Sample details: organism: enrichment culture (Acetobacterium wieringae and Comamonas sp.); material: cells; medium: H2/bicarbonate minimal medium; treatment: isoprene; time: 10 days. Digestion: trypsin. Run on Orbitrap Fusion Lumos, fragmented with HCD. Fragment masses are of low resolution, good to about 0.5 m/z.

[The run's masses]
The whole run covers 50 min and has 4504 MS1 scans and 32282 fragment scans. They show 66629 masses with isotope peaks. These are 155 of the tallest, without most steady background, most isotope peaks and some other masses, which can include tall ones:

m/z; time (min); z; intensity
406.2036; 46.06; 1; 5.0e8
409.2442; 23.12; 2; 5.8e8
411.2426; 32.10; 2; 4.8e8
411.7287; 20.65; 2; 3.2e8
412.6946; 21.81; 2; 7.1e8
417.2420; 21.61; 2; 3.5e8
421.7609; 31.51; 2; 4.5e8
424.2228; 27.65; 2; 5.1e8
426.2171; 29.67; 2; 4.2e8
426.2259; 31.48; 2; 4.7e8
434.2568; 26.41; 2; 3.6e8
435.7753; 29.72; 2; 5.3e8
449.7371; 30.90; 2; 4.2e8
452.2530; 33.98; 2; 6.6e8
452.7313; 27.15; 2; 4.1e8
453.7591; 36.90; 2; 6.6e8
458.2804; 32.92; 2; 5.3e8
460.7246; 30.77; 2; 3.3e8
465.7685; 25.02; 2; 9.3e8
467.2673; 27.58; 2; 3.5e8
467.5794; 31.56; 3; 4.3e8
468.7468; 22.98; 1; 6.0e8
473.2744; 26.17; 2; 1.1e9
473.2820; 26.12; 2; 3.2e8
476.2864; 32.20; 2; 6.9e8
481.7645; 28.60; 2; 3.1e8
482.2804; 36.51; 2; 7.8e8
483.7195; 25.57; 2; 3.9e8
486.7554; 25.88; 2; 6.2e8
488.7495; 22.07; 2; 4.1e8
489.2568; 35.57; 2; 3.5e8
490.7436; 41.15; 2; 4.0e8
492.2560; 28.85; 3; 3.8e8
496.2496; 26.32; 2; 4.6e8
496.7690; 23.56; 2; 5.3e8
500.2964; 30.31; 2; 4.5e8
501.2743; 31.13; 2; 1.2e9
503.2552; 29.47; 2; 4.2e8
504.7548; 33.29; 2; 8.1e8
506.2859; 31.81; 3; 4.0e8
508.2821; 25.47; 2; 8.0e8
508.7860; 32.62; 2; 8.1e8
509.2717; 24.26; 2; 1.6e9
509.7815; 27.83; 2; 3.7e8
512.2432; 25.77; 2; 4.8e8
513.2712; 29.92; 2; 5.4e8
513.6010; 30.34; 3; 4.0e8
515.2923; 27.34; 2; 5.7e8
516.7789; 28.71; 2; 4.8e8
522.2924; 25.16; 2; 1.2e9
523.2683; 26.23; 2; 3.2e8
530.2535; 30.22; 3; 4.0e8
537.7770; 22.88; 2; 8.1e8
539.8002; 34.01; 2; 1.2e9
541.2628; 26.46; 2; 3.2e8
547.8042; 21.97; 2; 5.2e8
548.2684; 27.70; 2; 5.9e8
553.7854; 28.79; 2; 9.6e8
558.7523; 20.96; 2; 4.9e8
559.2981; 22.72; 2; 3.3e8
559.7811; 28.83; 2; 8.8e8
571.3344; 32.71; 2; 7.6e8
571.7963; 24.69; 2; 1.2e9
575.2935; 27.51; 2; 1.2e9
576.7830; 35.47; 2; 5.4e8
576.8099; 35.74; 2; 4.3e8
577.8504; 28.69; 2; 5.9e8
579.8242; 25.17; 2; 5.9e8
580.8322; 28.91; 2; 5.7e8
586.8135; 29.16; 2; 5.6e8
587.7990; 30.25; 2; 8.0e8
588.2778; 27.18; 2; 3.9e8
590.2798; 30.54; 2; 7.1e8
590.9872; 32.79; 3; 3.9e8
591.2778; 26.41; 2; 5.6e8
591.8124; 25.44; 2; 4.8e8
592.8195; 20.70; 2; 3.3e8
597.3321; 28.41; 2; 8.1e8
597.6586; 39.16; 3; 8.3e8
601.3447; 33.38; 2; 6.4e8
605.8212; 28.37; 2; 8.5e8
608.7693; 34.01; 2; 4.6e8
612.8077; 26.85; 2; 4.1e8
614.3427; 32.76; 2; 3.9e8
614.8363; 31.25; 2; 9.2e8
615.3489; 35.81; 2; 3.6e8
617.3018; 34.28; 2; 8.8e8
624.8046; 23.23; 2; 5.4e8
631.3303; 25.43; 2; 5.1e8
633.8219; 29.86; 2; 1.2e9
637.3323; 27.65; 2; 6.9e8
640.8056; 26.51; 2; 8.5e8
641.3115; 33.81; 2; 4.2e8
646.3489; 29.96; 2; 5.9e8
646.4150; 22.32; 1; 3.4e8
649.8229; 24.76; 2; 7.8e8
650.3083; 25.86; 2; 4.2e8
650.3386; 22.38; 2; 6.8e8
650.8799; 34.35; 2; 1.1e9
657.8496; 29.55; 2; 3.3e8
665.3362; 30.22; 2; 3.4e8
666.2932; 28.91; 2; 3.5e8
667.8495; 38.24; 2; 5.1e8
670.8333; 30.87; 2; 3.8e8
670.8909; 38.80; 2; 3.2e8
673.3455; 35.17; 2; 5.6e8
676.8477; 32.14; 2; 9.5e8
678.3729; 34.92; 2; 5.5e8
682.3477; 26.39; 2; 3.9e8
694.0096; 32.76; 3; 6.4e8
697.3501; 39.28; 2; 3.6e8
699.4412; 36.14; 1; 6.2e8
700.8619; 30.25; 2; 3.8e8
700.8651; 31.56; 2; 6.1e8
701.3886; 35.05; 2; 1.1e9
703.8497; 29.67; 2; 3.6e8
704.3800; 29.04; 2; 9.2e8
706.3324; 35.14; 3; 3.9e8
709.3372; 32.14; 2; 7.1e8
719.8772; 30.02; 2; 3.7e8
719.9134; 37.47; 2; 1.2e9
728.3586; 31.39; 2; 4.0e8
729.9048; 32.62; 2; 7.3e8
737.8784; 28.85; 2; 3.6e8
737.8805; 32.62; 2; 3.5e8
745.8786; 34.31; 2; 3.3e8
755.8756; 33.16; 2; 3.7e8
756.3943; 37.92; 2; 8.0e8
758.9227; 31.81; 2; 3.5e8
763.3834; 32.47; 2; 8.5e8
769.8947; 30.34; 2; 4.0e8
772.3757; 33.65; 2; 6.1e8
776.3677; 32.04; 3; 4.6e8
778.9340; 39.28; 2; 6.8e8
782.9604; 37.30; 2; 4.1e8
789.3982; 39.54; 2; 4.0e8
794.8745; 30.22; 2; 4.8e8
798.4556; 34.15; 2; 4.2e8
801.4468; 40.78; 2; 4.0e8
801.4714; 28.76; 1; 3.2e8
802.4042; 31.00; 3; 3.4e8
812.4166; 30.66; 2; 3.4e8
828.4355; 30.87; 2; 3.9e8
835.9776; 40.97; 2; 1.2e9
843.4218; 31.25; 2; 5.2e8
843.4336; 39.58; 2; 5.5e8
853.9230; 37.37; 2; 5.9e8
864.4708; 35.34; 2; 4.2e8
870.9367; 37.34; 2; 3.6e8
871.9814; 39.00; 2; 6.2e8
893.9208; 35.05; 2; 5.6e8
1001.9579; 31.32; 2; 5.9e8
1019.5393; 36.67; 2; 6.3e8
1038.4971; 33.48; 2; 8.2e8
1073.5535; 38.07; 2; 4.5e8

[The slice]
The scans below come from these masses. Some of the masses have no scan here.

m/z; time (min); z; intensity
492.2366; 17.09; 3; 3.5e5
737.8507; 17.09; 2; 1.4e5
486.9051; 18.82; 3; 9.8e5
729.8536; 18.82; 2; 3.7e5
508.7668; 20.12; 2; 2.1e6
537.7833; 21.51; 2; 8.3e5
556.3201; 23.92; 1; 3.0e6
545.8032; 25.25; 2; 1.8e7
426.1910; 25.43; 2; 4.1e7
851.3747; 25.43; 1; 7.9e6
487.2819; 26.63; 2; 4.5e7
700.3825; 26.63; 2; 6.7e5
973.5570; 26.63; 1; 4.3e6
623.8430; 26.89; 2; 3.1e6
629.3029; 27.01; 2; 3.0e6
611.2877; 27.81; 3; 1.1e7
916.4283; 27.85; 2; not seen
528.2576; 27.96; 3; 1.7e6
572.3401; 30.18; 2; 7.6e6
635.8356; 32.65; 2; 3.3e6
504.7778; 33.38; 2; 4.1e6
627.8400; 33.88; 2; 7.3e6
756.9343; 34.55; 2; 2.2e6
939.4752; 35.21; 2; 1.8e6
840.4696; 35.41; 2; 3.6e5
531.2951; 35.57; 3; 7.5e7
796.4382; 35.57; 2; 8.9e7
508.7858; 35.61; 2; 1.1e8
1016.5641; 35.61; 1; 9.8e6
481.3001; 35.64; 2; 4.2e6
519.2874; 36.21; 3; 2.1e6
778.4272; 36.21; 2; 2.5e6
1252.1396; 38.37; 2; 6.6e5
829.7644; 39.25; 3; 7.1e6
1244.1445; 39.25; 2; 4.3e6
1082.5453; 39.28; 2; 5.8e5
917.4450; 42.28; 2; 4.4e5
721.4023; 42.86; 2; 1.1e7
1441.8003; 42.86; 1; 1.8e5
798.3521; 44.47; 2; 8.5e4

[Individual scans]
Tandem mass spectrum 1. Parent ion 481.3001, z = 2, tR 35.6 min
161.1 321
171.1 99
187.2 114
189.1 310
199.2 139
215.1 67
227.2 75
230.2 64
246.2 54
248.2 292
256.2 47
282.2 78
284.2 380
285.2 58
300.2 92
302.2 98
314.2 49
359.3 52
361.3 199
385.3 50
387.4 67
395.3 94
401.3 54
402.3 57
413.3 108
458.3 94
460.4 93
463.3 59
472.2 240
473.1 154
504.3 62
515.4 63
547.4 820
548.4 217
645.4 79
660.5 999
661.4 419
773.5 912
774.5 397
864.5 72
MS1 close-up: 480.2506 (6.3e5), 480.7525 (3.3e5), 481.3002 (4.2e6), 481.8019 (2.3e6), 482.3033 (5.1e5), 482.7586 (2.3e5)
Best hit: STLLSVITK - confident, 99%
Marked peaks: 161.1 [a2]; 171.1 [b2-H2O]; 189.1 [b2]; 230.2 [y2-H2O]; 248.2 [y2]; 284.2 [b3-H2O]; 302.2 [b3]; 361.3 [y3]; 460.4 [y4]; 472.2 [precursor-H2O^2]; 547.4 [y5]; 548.4 [y5 iso1]; 660.5 [y6]; 661.4 [y6 iso1]; 773.5 [y7]; 774.5 [y7 iso1]

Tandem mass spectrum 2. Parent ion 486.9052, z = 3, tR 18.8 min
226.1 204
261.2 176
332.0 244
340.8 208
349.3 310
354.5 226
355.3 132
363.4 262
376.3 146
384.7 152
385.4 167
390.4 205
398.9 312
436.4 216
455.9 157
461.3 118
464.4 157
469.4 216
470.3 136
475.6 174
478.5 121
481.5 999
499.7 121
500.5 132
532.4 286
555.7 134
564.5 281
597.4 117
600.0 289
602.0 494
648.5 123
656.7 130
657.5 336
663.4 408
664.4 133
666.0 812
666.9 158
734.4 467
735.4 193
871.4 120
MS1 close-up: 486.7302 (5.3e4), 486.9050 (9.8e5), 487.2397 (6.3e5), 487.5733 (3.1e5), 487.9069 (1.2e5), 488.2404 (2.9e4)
Best hit: KKDDTHAMAEANK - confident, 99%
Marked peaks: 261.2 [y2]; 355.3 [b3-NH3]; 363.4 [b6^2 or y10^3]; 398.9 [b7^2]; 436.4 [y8^2]; 461.3 [y4]; 464.4 [b8^2]; 499.7 [b9^2]; 532.4 [y5]; 564.5 [b10^2]; 600.0 [b11^2]; 602.0 [y11^2]; 663.4 [y6]; 664.4 [y6 iso1]; 666.0 [y12^2]; 734.4 [y7]; 735.4 [y7 iso1]; 871.4 [y8]

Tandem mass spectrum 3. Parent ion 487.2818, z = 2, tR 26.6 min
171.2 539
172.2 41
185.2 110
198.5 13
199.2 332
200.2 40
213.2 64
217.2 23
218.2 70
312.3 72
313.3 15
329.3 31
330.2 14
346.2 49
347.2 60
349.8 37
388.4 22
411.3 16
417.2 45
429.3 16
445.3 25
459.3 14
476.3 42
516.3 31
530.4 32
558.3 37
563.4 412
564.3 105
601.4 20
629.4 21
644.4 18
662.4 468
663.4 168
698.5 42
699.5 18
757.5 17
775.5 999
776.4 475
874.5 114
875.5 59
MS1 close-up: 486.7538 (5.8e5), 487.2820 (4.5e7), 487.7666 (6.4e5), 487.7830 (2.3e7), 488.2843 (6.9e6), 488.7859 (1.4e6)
Best hit: VVIVSEEAK - confident, 99%
Marked peaks: 171.2 [a2]; 199.2 [b2]; 218.2 [y2]; 312.3 [b3]; 329.3 [y3-H2O]; 347.2 [y3]; 388.4 [y7^2]; 411.3 [b4]; 476.3 [y4]; 563.4 [y5]; 564.3 [y5 iso1]; 644.4 [y6-H2O]; 662.4 [y6]; 663.4 [y6 iso1]; 757.5 [y7-H2O]; 775.5 [y7]; 776.4 [y7 iso1]; 874.5 [y8]; 875.5 [y8 iso1]

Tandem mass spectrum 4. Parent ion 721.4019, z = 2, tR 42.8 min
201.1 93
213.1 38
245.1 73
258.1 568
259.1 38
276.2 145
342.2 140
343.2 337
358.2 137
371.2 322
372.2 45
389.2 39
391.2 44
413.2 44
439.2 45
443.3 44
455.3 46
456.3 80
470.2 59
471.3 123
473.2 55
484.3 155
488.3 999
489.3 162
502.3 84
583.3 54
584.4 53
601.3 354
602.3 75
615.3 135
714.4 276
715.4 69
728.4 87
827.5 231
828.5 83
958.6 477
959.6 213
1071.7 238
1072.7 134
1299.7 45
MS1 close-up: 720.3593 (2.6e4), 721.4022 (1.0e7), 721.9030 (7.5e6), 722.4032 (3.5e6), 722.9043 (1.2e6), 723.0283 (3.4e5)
Best hit: AADIIMILLPDEK - confident, 99%
Marked peaks: 258.1 [b3]; 276.2 [y2]; 343.2 [a4]; 371.2 [b4]; 372.2 [b4 iso1]; 391.2 [y3]; 456.3 [a5]; 470.2 [y4-H2O]; 471.3 [y4-NH3]; 484.3 [b5]; 488.3 [y4]; 489.3 [y4 iso1]; 583.3 [y5-H2O]; 601.3 [y5]; 602.3 [y5 iso1]; 615.3 [b6]; 714.4 [y6]; 715.4 [y6 iso1]; 728.4 [b7]; 827.5 [y7]; 828.5 [y7 iso1]; 958.6 [y8]; 959.6 [y8 iso1]; 1071.7 [y9]; 1072.7 [y9 iso1]; 1299.7 [y11]

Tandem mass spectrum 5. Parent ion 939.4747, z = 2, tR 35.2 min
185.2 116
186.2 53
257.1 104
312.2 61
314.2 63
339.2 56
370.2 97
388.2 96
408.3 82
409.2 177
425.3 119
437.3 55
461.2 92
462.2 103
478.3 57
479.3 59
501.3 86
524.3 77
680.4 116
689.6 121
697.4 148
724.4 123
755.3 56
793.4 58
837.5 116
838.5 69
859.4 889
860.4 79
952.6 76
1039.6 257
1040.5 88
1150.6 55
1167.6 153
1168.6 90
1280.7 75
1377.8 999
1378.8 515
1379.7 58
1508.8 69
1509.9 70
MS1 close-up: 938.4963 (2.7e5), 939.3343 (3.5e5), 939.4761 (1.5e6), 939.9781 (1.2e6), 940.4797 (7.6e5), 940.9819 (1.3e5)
Best hit: IAANMPLQSDITVDYAR - confident, 99%
Marked peaks: 185.2 [b2]; 370.2 [b4]; 409.2 [y3]; 501.3 [b5]; 524.3 [y4]; 680.4 [y12-H2O^2]; 689.6 [y12^2]; 724.4 [y6]; 837.5 [y7]; 952.6 [y8]; 1039.6 [y9]; 1040.5 [y9 iso1]; 1150.6 [y10-NH3]; 1167.6 [y10]; 1168.6 [y10 iso1]; 1280.7 [y11]; 1377.8 [y12]; 1378.8 [y12 iso1]; 1508.8 [y13]; 1509.9 [y13 iso1]

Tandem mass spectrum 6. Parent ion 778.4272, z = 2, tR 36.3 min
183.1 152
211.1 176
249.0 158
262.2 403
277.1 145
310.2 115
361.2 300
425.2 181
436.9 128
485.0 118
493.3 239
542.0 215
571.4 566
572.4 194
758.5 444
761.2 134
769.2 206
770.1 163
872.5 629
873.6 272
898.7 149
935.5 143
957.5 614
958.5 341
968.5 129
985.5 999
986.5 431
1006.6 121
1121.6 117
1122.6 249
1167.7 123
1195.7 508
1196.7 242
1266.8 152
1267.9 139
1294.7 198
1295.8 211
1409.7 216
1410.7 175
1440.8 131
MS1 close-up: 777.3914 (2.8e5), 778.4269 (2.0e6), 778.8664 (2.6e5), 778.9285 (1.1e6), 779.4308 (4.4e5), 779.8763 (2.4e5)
Best hit: RPELFDNIPLVDK - confident, 99%
Marked peaks: 262.2 [y2]; 361.2 [y3]; 436.9 [b7^2]; 493.3 [b8^2]; 542.0 [b9^2]; 571.4 [y5]; 572.4 [y5 iso1]; 758.5 [b6]; 769.2 [precursor-H2O^2]; 872.5 [b7]; 873.6 [b7 iso1]; 957.5 [a8]; 968.5 [b8-NH3]; 985.5 [b8]; 986.5 [b8 iso1]; 1167.7 [a10]; 1195.7 [b10]; 1196.7 [b10 iso1]; 1266.8 [a11]; 1294.7 [b11]; 1409.7 [b12]; 1410.7 [b12 iso1]

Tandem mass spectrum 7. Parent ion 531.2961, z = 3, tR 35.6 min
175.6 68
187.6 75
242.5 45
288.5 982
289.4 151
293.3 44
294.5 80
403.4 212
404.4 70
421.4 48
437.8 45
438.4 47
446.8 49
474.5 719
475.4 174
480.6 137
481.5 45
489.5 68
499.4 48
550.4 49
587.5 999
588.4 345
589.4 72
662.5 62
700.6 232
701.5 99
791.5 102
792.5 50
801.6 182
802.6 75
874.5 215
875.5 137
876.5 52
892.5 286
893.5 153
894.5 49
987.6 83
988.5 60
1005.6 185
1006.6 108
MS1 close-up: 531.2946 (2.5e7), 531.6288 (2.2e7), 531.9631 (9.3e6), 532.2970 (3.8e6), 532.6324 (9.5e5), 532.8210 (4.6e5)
Best hit: LKQEYETLLADIR - confident, 99%
Marked peaks: 242.5 [b2]; 288.5 [y2]; 294.5 [y5^2]; 403.4 [y3]; 404.4 [y3 iso1]; 446.8 [b7^2]; 474.5 [y4]; 475.4 [y4 iso1]; 499.4 [b4]; 587.5 [y5]; 588.4 [y5 iso1]; 662.5 [b5]; 700.6 [y6]; 701.5 [y6 iso1]; 791.5 [b6]; 792.5 [b6 iso1]; 801.6 [y7]; 802.6 [y7 iso1]; 874.5 [b7-H2O]; 875.5 [b7-H2O iso1]; 892.5 [b7]; 893.5 [b7 iso1]; 987.6 [b8-H2O]; 988.5 [b8-H2O iso1]; 1005.6 [b8]; 1006.6 [b8 iso1]

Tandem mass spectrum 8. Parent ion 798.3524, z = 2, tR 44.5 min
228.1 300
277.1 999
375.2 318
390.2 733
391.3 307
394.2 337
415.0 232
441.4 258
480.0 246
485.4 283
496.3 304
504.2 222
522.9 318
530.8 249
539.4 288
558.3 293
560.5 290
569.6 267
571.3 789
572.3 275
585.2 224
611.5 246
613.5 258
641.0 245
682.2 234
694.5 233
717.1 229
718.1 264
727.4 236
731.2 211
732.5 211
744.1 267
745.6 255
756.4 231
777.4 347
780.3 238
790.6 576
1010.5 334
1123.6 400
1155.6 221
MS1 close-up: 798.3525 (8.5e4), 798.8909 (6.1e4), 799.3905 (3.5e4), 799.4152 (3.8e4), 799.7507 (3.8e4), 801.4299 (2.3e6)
Best hit: unassigned

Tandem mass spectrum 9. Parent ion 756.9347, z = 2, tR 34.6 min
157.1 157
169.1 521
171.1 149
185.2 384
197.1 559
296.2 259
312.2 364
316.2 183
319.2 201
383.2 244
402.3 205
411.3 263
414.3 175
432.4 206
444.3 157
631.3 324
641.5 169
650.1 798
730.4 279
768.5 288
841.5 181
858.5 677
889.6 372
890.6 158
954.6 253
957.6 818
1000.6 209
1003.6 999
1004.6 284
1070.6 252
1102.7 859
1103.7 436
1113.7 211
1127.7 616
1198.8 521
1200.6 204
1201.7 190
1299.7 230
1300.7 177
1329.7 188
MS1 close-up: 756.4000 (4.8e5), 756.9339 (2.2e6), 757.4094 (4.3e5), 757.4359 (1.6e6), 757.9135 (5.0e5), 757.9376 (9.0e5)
Best hit: no confident match

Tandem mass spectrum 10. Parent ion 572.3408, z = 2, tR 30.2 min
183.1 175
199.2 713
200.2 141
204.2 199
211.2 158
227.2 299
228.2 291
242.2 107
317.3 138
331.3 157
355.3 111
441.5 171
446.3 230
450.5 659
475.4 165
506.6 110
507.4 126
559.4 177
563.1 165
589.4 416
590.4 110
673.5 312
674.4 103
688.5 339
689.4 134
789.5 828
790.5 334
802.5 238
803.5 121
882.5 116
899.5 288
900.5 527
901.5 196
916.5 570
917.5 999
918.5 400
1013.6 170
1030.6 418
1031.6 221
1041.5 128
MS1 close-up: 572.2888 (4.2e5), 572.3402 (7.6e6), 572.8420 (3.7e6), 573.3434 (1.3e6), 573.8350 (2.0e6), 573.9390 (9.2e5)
Best hit: LLQTVNSALGK - confident, 99%
Marked peaks: 199.2 [a2]; 204.2 [y2]; 227.2 [b2]; 317.3 [y3]; 355.3 [b3]; 475.4 [y5]; 589.4 [y6]; 590.4 [y6 iso1]; 688.5 [y7]; 689.4 [y7 iso1]; 789.5 [y8]; 790.5 [y8 iso1]; 899.5 [y9-H2O]; 900.5 [y9-NH3]; 901.5 [y9-NH3 iso1]; 917.5 [y9]; 918.5 [y9 iso1]; 1013.6 [y10-NH3]; 1030.6 [y10]; 1031.6 [y10 iso1]

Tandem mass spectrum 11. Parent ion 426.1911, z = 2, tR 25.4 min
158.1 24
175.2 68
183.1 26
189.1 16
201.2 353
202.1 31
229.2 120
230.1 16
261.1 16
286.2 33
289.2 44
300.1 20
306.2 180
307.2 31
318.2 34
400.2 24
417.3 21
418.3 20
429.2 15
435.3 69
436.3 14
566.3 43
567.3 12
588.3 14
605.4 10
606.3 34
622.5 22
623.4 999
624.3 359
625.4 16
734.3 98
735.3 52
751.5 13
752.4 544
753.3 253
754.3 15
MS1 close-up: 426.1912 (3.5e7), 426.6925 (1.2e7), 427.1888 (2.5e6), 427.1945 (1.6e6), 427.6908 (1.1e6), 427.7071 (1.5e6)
Best hit: VEGMEMR - confident, 99%
Marked peaks: 158.1 [y1-NH3]; 175.2 [y1]; 201.2 [a2]; 229.2 [b2]; 286.2 [b3]; 289.2 [y2-NH3]; 306.2 [y2]; 400.2 [b4-NH3]; 435.3 [y3]; 436.3 [y3 iso1]; 566.3 [y4]; 567.3 [y4 iso1]; 606.3 [y5-NH3]; 623.4 [y5]; 624.3 [y5 iso1]; 734.3 [y6-H2O]; 752.4 [y6]; 753.3 [y6 iso1]

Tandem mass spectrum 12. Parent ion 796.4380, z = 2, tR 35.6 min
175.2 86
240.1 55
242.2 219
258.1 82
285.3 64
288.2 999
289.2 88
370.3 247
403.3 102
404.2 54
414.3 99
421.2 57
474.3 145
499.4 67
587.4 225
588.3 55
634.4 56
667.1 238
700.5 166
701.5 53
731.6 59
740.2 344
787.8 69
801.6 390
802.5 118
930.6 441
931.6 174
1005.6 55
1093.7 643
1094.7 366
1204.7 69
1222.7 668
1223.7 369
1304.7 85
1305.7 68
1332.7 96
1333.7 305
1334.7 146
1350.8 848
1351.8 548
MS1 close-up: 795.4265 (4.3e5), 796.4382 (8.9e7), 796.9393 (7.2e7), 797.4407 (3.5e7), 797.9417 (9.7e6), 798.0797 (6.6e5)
The same neutral mass as scan 7, in a different charge state and at about the same time. Shared peaks include scan 7's b4, b8, y2, y3, y4, y5, y6 and y7.
Best hit: LKQEYETLLADIR - confident, 99%
Marked peaks: 175.2 [y1]; 242.2 [b2]; 288.2 [y2]; 370.3 [b3]; 403.3 [y3]; 474.3 [y4]; 499.4 [b4]; 587.4 [y5]; 588.3 [y5 iso1]; 634.4 [a5]; 667.1 [y11-H2O^2]; 700.5 [y6]; 701.5 [y6 iso1]; 740.2 [y12^2]; 801.6 [y7]; 802.5 [y7 iso1]; 930.6 [y8]; 931.6 [y8 iso1]; 1005.6 [b8]; 1093.7 [y9]; 1094.7 [y9 iso1]; 1204.7 [y10-H2O]; 1222.7 [y10]; 1223.7 [y10 iso1]; 1304.7 [b11]; 1305.7 [b11 iso1]; 1332.7 [y11-H2O]; 1333.7 [y11-NH3]; 1334.7 [y11-NH3 iso1]; 1350.8 [y11]; 1351.8 [y11 iso1]

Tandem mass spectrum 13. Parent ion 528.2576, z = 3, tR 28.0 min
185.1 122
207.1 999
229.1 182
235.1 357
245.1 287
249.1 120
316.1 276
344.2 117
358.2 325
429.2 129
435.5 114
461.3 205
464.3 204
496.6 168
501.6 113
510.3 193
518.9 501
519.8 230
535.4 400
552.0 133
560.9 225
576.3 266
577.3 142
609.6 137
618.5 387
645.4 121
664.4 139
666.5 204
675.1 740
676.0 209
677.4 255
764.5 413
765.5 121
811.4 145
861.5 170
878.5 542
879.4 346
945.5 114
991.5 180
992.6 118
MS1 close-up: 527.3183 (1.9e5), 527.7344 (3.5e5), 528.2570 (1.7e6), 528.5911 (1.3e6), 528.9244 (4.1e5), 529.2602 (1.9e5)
Best hit: AYLDELNSTN(deam)GKEK - confident, 98%
Marked peaks: 207.1 [a2]; 235.1 [b2]; 461.3 [y4]; 496.6 [y9^2]; 552.0 [y10-H2O^2]; 560.9 [y10^2]; 576.3 [y5]; 609.6 [y11-H2O^2]; 618.5 [y11^2]; 645.4 [b12-H2O^2]; 675.1 [y12^2]; 677.4 [y6]; 764.5 [y7]; 765.5 [y7 iso1]; 878.5 [y8]; 879.4 [y8 iso1]; 991.5 [y9]; 992.6 [y9 iso1]

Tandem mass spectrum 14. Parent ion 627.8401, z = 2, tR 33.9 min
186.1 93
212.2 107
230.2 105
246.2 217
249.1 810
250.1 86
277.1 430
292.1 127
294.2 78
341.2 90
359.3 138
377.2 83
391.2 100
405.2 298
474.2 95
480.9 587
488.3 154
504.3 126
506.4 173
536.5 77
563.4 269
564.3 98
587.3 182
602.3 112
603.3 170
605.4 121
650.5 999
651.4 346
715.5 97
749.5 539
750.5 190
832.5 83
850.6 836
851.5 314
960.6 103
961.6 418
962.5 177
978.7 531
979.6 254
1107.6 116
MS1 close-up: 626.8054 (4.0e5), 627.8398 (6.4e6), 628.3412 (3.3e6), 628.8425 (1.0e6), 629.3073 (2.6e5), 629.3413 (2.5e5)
Best hit: FEQTVSGFIVK - confident, 99%
Marked peaks: 246.2 [y2]; 249.1 [a2]; 277.1 [b2]; 359.3 [y3]; 377.2 [a3]; 405.2 [b3]; 480.9 [y9-H2O^2]; 488.3 [b4-H2O]; 506.4 [y4 or b4]; 563.4 [y5]; 564.3 [y5 iso1]; 587.3 [b5-H2O]; 605.4 [b5]; 650.5 [y6]; 651.4 [y6 iso1]; 749.5 [y7]; 750.5 [y7 iso1]; 832.5 [y8-H2O]; 850.6 [y8]; 851.5 [y8 iso1]; 960.6 [y9-H2O]; 961.6 [y9-NH3]; 962.5 [y9-NH3 iso1]; 978.7 [y9]; 979.6 [y9 iso1]; 1107.6 [y10]

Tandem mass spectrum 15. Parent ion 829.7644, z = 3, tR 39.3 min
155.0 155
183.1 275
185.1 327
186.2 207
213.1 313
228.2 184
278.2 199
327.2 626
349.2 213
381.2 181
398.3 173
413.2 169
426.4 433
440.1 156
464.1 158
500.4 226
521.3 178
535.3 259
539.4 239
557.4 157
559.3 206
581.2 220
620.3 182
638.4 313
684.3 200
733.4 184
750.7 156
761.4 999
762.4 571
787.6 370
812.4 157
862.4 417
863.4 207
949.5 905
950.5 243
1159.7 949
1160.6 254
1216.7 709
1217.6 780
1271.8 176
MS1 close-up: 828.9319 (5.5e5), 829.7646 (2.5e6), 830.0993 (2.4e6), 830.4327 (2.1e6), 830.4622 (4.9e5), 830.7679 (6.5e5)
Best hit: VLNVLVENYNIGPISTPEADMAK - confident, 99%
Marked peaks: 185.1 [a2]; 213.1 [b2]; 327.2 [b3]; 349.2 [y3]; 381.2 [y7^2]; 398.3 [a4]; 426.4 [b4]; 464.1 [y4]; 521.3 [b5-H2O]; 535.3 [y5]; 539.4 [b5]; 638.4 [b6]; 761.4 [y7]; 762.4 [y7 iso1]; 862.4 [y8]; 863.4 [y8 iso1]; 949.5 [y9]; 950.5 [y9 iso1]; 1159.7 [y11]; 1160.6 [y11 iso1]; 1216.7 [y12]; 1271.8 [b11]

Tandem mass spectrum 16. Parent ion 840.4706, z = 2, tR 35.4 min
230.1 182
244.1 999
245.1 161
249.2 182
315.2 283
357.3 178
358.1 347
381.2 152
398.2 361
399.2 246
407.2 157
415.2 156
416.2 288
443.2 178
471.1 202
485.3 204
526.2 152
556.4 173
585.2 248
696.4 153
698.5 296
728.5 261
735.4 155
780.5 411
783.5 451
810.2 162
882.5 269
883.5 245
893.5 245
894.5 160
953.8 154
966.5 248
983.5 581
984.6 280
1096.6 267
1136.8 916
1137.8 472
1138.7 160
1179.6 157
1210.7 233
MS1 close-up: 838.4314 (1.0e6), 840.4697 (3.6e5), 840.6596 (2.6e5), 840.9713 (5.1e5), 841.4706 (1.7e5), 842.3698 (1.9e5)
Best hit: DQATQPVVLATQAIPK - confident, 99%
Marked peaks: 244.1 [b2 or y2]; 315.2 [b3]; 357.3 [y3]; 398.2 [b4-H2O]; 416.2 [b4]; 526.2 [b5-H2O]; 556.4 [y5]; 728.5 [y7]; 1096.6 [a11]; 1136.8 [y11]; 1137.8 [y11 iso1]

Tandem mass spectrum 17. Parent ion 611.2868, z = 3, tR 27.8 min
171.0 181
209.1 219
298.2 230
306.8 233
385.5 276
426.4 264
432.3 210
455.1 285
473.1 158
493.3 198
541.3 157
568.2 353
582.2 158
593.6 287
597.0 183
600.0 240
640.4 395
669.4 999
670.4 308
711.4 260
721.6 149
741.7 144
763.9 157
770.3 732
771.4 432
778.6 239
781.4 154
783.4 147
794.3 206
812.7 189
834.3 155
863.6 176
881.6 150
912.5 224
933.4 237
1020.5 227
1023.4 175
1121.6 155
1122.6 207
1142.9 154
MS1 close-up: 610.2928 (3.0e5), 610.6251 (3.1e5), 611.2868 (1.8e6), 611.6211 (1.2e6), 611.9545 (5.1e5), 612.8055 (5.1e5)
Best hit: AHGLNFATSYTGADHNR - confident, 99%
Marked peaks: 209.1 [b2]; 306.8 [y5^2]; 426.4 [y3]; 493.3 [b5]; 541.3 [y4]; 597.0 [y11^2]; 640.4 [b6]; 669.4 [y6]; 711.4 [b7]; 770.3 [y7]; 771.4 [y7 iso1]; 812.7 [y15^2]; 933.4 [y8]; 1020.5 [y9]; 1121.6 [y10]

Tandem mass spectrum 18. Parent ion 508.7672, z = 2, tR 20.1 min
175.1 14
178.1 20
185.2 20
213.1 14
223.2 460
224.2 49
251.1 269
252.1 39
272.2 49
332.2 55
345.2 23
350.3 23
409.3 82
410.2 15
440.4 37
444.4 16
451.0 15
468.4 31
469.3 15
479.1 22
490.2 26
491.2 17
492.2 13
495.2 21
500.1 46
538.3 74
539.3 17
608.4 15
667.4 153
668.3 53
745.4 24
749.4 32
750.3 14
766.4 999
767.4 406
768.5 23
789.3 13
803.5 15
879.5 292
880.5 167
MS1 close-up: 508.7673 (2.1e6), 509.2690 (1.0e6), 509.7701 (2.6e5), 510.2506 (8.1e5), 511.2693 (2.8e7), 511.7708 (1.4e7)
Best hit: HIVEEHPR - confident, 99%
Marked peaks: 175.1 [y1]; 223.2 [a2]; 251.1 [b2]; 272.2 [y2]; 332.2 [b3-H2O]; 350.3 [b3]; 409.3 [y3]; 410.2 [y3 iso1]; 440.4 [y7^2]; 538.3 [y4]; 539.3 [y4 iso1]; 608.4 [b5]; 667.4 [y5]; 668.3 [y5 iso1]; 745.4 [b6]; 749.4 [y6-NH3]; 750.3 [y6-NH3 iso1]; 766.4 [y6]; 767.4 [y6 iso1]; 879.5 [y7]; 880.5 [y7 iso1]

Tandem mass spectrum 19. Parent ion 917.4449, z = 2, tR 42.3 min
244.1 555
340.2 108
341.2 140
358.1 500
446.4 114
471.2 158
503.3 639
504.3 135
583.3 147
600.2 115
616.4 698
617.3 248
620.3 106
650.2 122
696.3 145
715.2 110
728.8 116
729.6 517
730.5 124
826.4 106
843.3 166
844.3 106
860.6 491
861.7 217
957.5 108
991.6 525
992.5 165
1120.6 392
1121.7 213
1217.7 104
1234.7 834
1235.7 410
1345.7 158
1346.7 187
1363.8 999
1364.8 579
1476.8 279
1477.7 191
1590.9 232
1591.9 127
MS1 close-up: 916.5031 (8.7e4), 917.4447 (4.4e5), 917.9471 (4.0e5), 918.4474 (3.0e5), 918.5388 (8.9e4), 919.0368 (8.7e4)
Best hit: DQNLENEMMILGGLTR - confident, 99%
Marked peaks: 244.1 [b2]; 340.2 [b3-H2O]; 341.2 [b3-NH3]; 358.1 [b3]; 446.4 [y4]; 471.2 [b4]; 503.3 [y5]; 504.3 [y5 iso1]; 583.3 [b5-NH3]; 600.2 [b5]; 616.4 [y6]; 617.3 [y6 iso1]; 696.3 [b6-H2O]; 729.6 [y7]; 730.5 [y7 iso1]; 826.4 [b7-NH3]; 843.3 [b7]; 844.3 [b7 iso1]; 860.6 [y8]; 861.7 [y8 iso1]; 991.6 [y9]; 992.5 [y9 iso1]; 1120.6 [y10]; 1121.7 [y10 iso1]; 1217.7 [y11-NH3]; 1234.7 [y11]; 1235.7 [y11 iso1]; 1345.7 [y12-H2O]; 1346.7 [y12-NH3]; 1363.8 [y12]; 1364.8 [y12 iso1]; 1476.8 [y13]; 1477.7 [y13 iso1]; 1590.9 [y14]; 1591.9 [y14 iso1]

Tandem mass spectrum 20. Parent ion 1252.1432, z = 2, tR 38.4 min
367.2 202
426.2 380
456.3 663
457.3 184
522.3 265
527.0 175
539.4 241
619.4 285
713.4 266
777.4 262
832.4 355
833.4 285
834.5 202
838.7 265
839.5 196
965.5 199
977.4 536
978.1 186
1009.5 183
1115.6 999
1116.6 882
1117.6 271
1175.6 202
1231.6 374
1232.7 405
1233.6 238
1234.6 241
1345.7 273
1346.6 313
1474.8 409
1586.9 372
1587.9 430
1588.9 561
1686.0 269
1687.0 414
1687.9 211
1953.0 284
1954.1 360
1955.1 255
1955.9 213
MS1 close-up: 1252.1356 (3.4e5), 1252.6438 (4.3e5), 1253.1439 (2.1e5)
Against scan 15, the neutral mass is about 16.00 Da heavier. Recurring here: scan 15's b4 and b5. Shifted by that mass: that scan's y7 to 777.4, y9 to 965.5, y11 to 1175.6, y12 to 1232.7.
Best hit: VLNVLVENYNIGPISTPEADM(ox)AK - likely, 80%
Marked peaks: 426.2 [b4]; 522.3 [b5-NH3]; 539.4 [b5]; 777.4 [y7]; 965.5 [y9]; 1175.6 [y11]; 1232.7 [y12]; 1233.6 [y12 iso1]; 1345.7 [y13]; 1953.0 [b18]; 1954.1 [b18 iso1]

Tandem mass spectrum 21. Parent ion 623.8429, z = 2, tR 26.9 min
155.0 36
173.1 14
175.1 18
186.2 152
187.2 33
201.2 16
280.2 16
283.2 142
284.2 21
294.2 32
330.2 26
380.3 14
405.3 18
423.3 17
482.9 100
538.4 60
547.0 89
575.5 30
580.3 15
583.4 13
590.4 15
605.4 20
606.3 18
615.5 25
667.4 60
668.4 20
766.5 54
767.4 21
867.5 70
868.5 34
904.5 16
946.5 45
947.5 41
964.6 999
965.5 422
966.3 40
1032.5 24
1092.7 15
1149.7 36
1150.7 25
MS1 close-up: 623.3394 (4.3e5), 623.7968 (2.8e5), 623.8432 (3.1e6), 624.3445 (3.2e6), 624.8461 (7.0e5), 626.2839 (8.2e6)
Best hit: PGKPTVEYLSR - confident, 99%
Marked peaks: 283.2 [b3]; 380.3 [b4]; 482.9 [y8^2]; 538.4 [y4]; 547.0 [y9^2]; 575.5 [y10^2]; 667.4 [y5]; 668.4 [y5 iso1]; 766.5 [y6]; 767.4 [y6 iso1]; 867.5 [y7]; 868.5 [y7 iso1]; 946.5 [y8-H2O]; 964.6 [y8]; 965.5 [y8 iso1]; 1149.7 [y10]; 1150.7 [y10 iso1]

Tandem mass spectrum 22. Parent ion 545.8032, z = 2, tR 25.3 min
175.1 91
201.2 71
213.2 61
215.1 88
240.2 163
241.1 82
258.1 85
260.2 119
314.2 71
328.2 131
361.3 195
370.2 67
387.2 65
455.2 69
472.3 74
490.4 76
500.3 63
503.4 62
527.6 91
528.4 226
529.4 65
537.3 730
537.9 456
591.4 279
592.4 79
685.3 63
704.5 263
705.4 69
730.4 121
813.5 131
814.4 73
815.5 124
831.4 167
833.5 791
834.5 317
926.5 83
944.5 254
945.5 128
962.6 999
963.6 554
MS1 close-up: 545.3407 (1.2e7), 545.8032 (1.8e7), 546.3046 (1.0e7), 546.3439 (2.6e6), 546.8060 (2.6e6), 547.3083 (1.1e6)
Best hit: KEEITETLK - confident, 99%
Marked peaks: 240.2 [b2-H2O]; 258.1 [b2]; 260.2 [y2]; 361.3 [y3]; 370.2 [b3-NH3]; 387.2 [b3]; 490.4 [y4]; 500.3 [b4]; 537.3 [precursor-H2O^2]; 591.4 [y5]; 592.4 [y5 iso1]; 704.5 [y6]; 705.4 [y6 iso1]; 730.4 [b6]; 813.5 [b7-H2O]; 815.5 [y7-H2O]; 831.4 [b7]; 833.5 [y7]; 834.5 [y7 iso1]; 926.5 [b8-H2O]; 944.5 [b8]; 962.6 [y8]; 963.6 [y8 iso1]

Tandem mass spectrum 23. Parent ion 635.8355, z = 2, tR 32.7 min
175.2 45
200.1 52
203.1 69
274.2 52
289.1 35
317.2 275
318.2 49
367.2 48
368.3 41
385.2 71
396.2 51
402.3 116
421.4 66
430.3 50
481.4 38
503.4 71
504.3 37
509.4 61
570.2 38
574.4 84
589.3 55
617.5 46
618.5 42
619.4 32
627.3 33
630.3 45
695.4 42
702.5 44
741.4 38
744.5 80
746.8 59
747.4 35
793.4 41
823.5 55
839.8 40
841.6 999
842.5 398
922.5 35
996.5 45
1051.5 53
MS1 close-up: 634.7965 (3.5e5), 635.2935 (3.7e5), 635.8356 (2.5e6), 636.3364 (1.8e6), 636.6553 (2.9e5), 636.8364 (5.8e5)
Best hit: SDNIPGIAGIGEK - confident, 99%
Marked peaks: 175.2 [a2]; 203.1 [b2]; 289.1 [a3]; 317.2 [b3]; 402.3 [a4]; 421.4 [y9^2]; 430.3 [b4]; 503.4 [y5]; 509.4 [b5-H2O]; 574.4 [y6]; 744.5 [y8]; 823.5 [y9-H2O]; 841.6 [y9]; 842.5 [y9 iso1]; 1051.5 [y11-NH3]

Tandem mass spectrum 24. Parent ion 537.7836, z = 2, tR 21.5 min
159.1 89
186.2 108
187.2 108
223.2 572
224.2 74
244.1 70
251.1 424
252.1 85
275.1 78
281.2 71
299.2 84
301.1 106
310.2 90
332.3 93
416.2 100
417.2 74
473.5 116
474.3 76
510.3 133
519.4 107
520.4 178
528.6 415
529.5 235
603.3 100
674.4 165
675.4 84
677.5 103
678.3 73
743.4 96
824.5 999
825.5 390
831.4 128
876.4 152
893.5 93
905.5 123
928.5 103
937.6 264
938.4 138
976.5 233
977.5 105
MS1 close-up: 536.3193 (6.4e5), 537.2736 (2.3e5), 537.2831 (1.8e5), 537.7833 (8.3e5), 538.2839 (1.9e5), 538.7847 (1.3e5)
Best hit: HIFESEGKK - confident, 99%
Marked peaks: 223.2 [a2]; 251.1 [b2]; 275.1 [y2]; 332.3 [y3]; 528.6 [precursor-H2O^2]; 677.5 [y6]; 743.4 [b6]; 824.5 [y7]; 825.5 [y7 iso1]; 928.5 [b8]; 937.6 [y8]; 938.4 [y8 iso1]

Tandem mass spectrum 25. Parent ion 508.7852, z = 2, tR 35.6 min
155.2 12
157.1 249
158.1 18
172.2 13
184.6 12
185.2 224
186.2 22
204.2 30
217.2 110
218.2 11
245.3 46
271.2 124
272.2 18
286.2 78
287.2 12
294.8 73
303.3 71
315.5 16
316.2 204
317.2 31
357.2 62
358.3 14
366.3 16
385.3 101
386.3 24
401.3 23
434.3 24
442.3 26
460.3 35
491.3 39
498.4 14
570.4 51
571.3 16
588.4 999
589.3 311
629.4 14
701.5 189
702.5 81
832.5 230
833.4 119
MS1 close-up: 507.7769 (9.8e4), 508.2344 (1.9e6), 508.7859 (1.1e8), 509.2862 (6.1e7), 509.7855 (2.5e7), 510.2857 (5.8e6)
Best hit: ALMIPGMVGK - confident, 99%
Marked peaks: 157.1 [a2]; 185.2 [b2]; 204.2 [y2]; 294.8 [y6^2]; 303.3 [y3]; 316.2 [b3]; 401.3 [a4]; 434.3 [y4]; 491.3 [y5]; 570.4 [y6-H2O]; 588.4 [y6]; 589.3 [y6 iso1]; 701.5 [y7]; 702.5 [y7 iso1]; 832.5 [y8]; 833.4 [y8 iso1]

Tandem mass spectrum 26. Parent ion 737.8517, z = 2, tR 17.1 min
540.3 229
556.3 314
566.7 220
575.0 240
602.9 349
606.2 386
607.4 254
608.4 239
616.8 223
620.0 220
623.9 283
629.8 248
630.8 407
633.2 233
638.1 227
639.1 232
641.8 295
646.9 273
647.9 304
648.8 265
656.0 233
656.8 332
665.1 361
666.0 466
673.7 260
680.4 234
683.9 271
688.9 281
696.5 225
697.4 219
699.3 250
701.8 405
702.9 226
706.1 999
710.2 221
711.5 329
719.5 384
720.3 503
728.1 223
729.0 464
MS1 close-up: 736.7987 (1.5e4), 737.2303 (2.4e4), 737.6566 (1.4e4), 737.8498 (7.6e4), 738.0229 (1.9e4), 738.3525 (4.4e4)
Best hit: KKDDTHAM(ox)AEANK - probable, 90%
Marked peaks: 729.0 [precursor-H2O^2]

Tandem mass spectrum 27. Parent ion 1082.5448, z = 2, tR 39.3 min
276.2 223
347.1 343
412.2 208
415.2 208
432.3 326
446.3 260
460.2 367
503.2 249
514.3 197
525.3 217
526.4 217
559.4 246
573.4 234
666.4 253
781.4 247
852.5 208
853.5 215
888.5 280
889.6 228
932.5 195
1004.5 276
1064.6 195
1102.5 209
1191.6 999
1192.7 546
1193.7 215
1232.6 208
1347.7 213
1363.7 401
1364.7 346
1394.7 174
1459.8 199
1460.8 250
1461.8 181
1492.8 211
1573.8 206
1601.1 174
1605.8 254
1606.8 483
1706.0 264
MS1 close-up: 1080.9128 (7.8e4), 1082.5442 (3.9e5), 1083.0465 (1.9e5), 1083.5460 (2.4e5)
Best hit: FGAALVLEGDPEIADYQDLK - confident, 99%
Marked peaks: 276.2 [b3]; 347.1 [b4]; 432.3 [a5]; 460.2 [b5]; 503.2 [y4]; 559.4 [b6]; 666.4 [y5]; 781.4 [y6]; 852.5 [y7]; 1191.6 [y10]; 1192.7 [y10 iso1]; 1363.7 [y12]; 1364.7 [y12 iso1]; 1492.8 [y13]; 1605.8 [y14]

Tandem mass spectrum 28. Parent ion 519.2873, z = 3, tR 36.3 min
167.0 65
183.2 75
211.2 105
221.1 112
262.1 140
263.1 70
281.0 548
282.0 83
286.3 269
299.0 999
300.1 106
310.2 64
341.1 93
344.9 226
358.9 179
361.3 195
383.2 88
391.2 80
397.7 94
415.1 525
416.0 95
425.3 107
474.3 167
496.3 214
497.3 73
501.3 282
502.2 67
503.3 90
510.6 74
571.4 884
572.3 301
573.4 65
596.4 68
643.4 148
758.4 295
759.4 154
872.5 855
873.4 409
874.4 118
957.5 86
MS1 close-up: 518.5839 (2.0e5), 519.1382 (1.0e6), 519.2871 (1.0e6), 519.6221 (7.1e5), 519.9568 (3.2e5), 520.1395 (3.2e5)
Same neutral mass as scan 6, at another charge and at about the same time. Recurring here: that scan's b6, b7, y2, y3 and y5.
Best hit: RPELFDNIPLVDK - confident, 99%
Marked peaks: 262.1 [y2]; 286.3 [y5^2]; 361.3 [y3]; 383.2 [b3]; 474.3 [y4]; 496.3 [b4]; 497.3 [b4 iso1]; 571.4 [y5]; 572.3 [y5 iso1]; 643.4 [b5]; 758.4 [b6]; 759.4 [b6 iso1]; 872.5 [b7]; 873.4 [b7 iso1]

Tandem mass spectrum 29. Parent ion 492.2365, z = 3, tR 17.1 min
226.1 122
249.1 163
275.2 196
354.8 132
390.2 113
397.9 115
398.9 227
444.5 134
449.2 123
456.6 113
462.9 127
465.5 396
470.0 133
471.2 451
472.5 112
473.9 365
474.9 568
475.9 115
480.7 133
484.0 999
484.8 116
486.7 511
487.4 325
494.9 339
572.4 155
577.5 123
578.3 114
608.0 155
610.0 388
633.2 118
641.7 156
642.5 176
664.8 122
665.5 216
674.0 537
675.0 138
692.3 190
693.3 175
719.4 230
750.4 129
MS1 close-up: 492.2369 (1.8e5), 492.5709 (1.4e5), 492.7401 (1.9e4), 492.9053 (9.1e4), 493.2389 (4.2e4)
Against scan 2, this peptide measures about 15.99 Da heavier. Recurring here: scan 2's b7^2. Shifted by that mass, divided by the ion's charge: scan 2's b8^2 to 472.5, b10^2 to 572.4, b11^2 to 608.0, y7 to 750.4, y8^2 to 444.5.
Best hit: KKDDTHAM(ox)AEANK - confident, 99%
Marked peaks: 398.9 [b7^2]; 444.5 [y8^2]; 472.5 [b8^2]; 487.4 [b4]; 494.9 [y9^2]; 572.4 [b10^2]; 608.0 [b11^2]; 610.0 [y11^2]; 664.8 [b12^2 or y12-H2O^2]; 674.0 [y12^2]; 750.4 [y7]

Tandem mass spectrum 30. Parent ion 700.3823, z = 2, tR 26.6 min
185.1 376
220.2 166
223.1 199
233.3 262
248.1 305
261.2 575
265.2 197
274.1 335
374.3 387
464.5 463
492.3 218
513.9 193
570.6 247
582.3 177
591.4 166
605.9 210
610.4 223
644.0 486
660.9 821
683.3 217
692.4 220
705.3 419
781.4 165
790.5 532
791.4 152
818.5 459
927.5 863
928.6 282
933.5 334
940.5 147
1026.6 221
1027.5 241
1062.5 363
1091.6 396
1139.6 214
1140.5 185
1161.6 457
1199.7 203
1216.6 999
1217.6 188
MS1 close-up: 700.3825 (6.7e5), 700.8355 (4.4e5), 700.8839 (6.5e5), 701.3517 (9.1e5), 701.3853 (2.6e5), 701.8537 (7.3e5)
Best hit: IFLVHGEEEAKK - probable, 90%
Marked peaks: 233.3 [a2]; 261.2 [b2]; 374.3 [b3]; 464.5 [y8^2]; 513.9 [y9^2]; 570.6 [y10^2]; 582.3 [a5]; 610.4 [b5]; 644.0 [y11^2]; 790.5 [y7]; 791.4 [y7 iso1]; 927.5 [y8]; 928.6 [y8 iso1]; 1026.6 [y9]; 1139.6 [y10]; 1140.5 [y10 iso1]

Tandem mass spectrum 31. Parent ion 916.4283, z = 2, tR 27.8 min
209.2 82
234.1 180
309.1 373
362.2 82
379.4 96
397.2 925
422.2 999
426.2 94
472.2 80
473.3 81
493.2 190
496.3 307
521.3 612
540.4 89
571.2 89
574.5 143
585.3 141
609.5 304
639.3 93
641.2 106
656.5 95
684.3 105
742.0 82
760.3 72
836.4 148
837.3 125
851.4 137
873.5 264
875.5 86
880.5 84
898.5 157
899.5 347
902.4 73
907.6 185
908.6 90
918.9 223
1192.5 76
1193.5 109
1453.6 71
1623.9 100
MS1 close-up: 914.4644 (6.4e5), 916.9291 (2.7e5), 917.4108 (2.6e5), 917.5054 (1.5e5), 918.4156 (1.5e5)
Same neutral mass as scan 17, in a different charge state and at about the same time. Shared peaks include scan 17's b2, b5 and y3.
Best hit: AHGLNFATSYTGADHNR - probable, 90%
Marked peaks: 209.2 [b2]; 362.2 [b4-NH3]; 379.4 [b4]; 426.2 [y3]; 493.2 [b5]; 899.5 [b9]; 907.6 [precursor-H2O^2]; 1192.5 [y11]; 1453.6 [y13]; 1623.9 [y15]

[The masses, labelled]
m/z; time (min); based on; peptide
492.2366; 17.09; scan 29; KKDDTHAM(ox)AEANK
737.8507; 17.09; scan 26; KKDDTHAM(ox)AEANK
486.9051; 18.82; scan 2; KKDDTHAMAEANK
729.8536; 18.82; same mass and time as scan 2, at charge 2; KKDDTHAMAEANK
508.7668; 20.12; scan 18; HIVEEHPR
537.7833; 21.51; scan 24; HIFESEGKK
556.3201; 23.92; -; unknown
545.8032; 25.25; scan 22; KEEITETLK
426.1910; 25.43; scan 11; VEGMEMR
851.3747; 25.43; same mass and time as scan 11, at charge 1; VEGMEMR
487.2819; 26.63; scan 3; VVIVSEEAK
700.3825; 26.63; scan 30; IFLVHGEEEAKK
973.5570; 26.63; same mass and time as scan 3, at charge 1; VVIVSEEAK
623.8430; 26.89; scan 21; PGKPTVEYLSR
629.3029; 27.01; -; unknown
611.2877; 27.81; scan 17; AHGLNFATSYTGADHNR
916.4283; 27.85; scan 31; AHGLNFATSYTGADHNR
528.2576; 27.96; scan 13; AYLDELNSTN(deam)GKEK
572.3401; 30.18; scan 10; LLQTVNSALGK
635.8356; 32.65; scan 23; SDNIPGIAGIGEK
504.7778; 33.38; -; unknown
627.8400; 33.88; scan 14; FEQTVSGFIVK
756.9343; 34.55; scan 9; unknown
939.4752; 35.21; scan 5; IAANMPLQSDITVDYAR
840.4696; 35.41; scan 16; DQATQPVVLATQAIPK
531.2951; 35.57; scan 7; LKQEYETLLADIR
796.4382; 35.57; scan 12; LKQEYETLLADIR
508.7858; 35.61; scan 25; ALMIPGMVGK
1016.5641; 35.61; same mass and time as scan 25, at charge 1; ALMIPGMVGK
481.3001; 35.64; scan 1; STLLSVITK
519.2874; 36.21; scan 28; RPELFDNIPLVDK
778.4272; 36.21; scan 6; RPELFDNIPLVDK
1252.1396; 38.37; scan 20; VLNVLVENYNIGPISTPEADM(ox)AK (uncertain)
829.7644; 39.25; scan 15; VLNVLVENYNIGPISTPEADMAK
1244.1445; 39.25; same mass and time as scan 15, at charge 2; VLNVLVENYNIGPISTPEADMAK
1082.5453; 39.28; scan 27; FGAALVLEGDPEIADYQDLK
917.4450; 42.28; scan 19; DQNLENEMMILGGLTR
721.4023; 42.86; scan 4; AADIIMILLPDEK
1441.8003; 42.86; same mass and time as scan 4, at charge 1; AADIIMILLPDEK
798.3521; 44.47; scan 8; unknown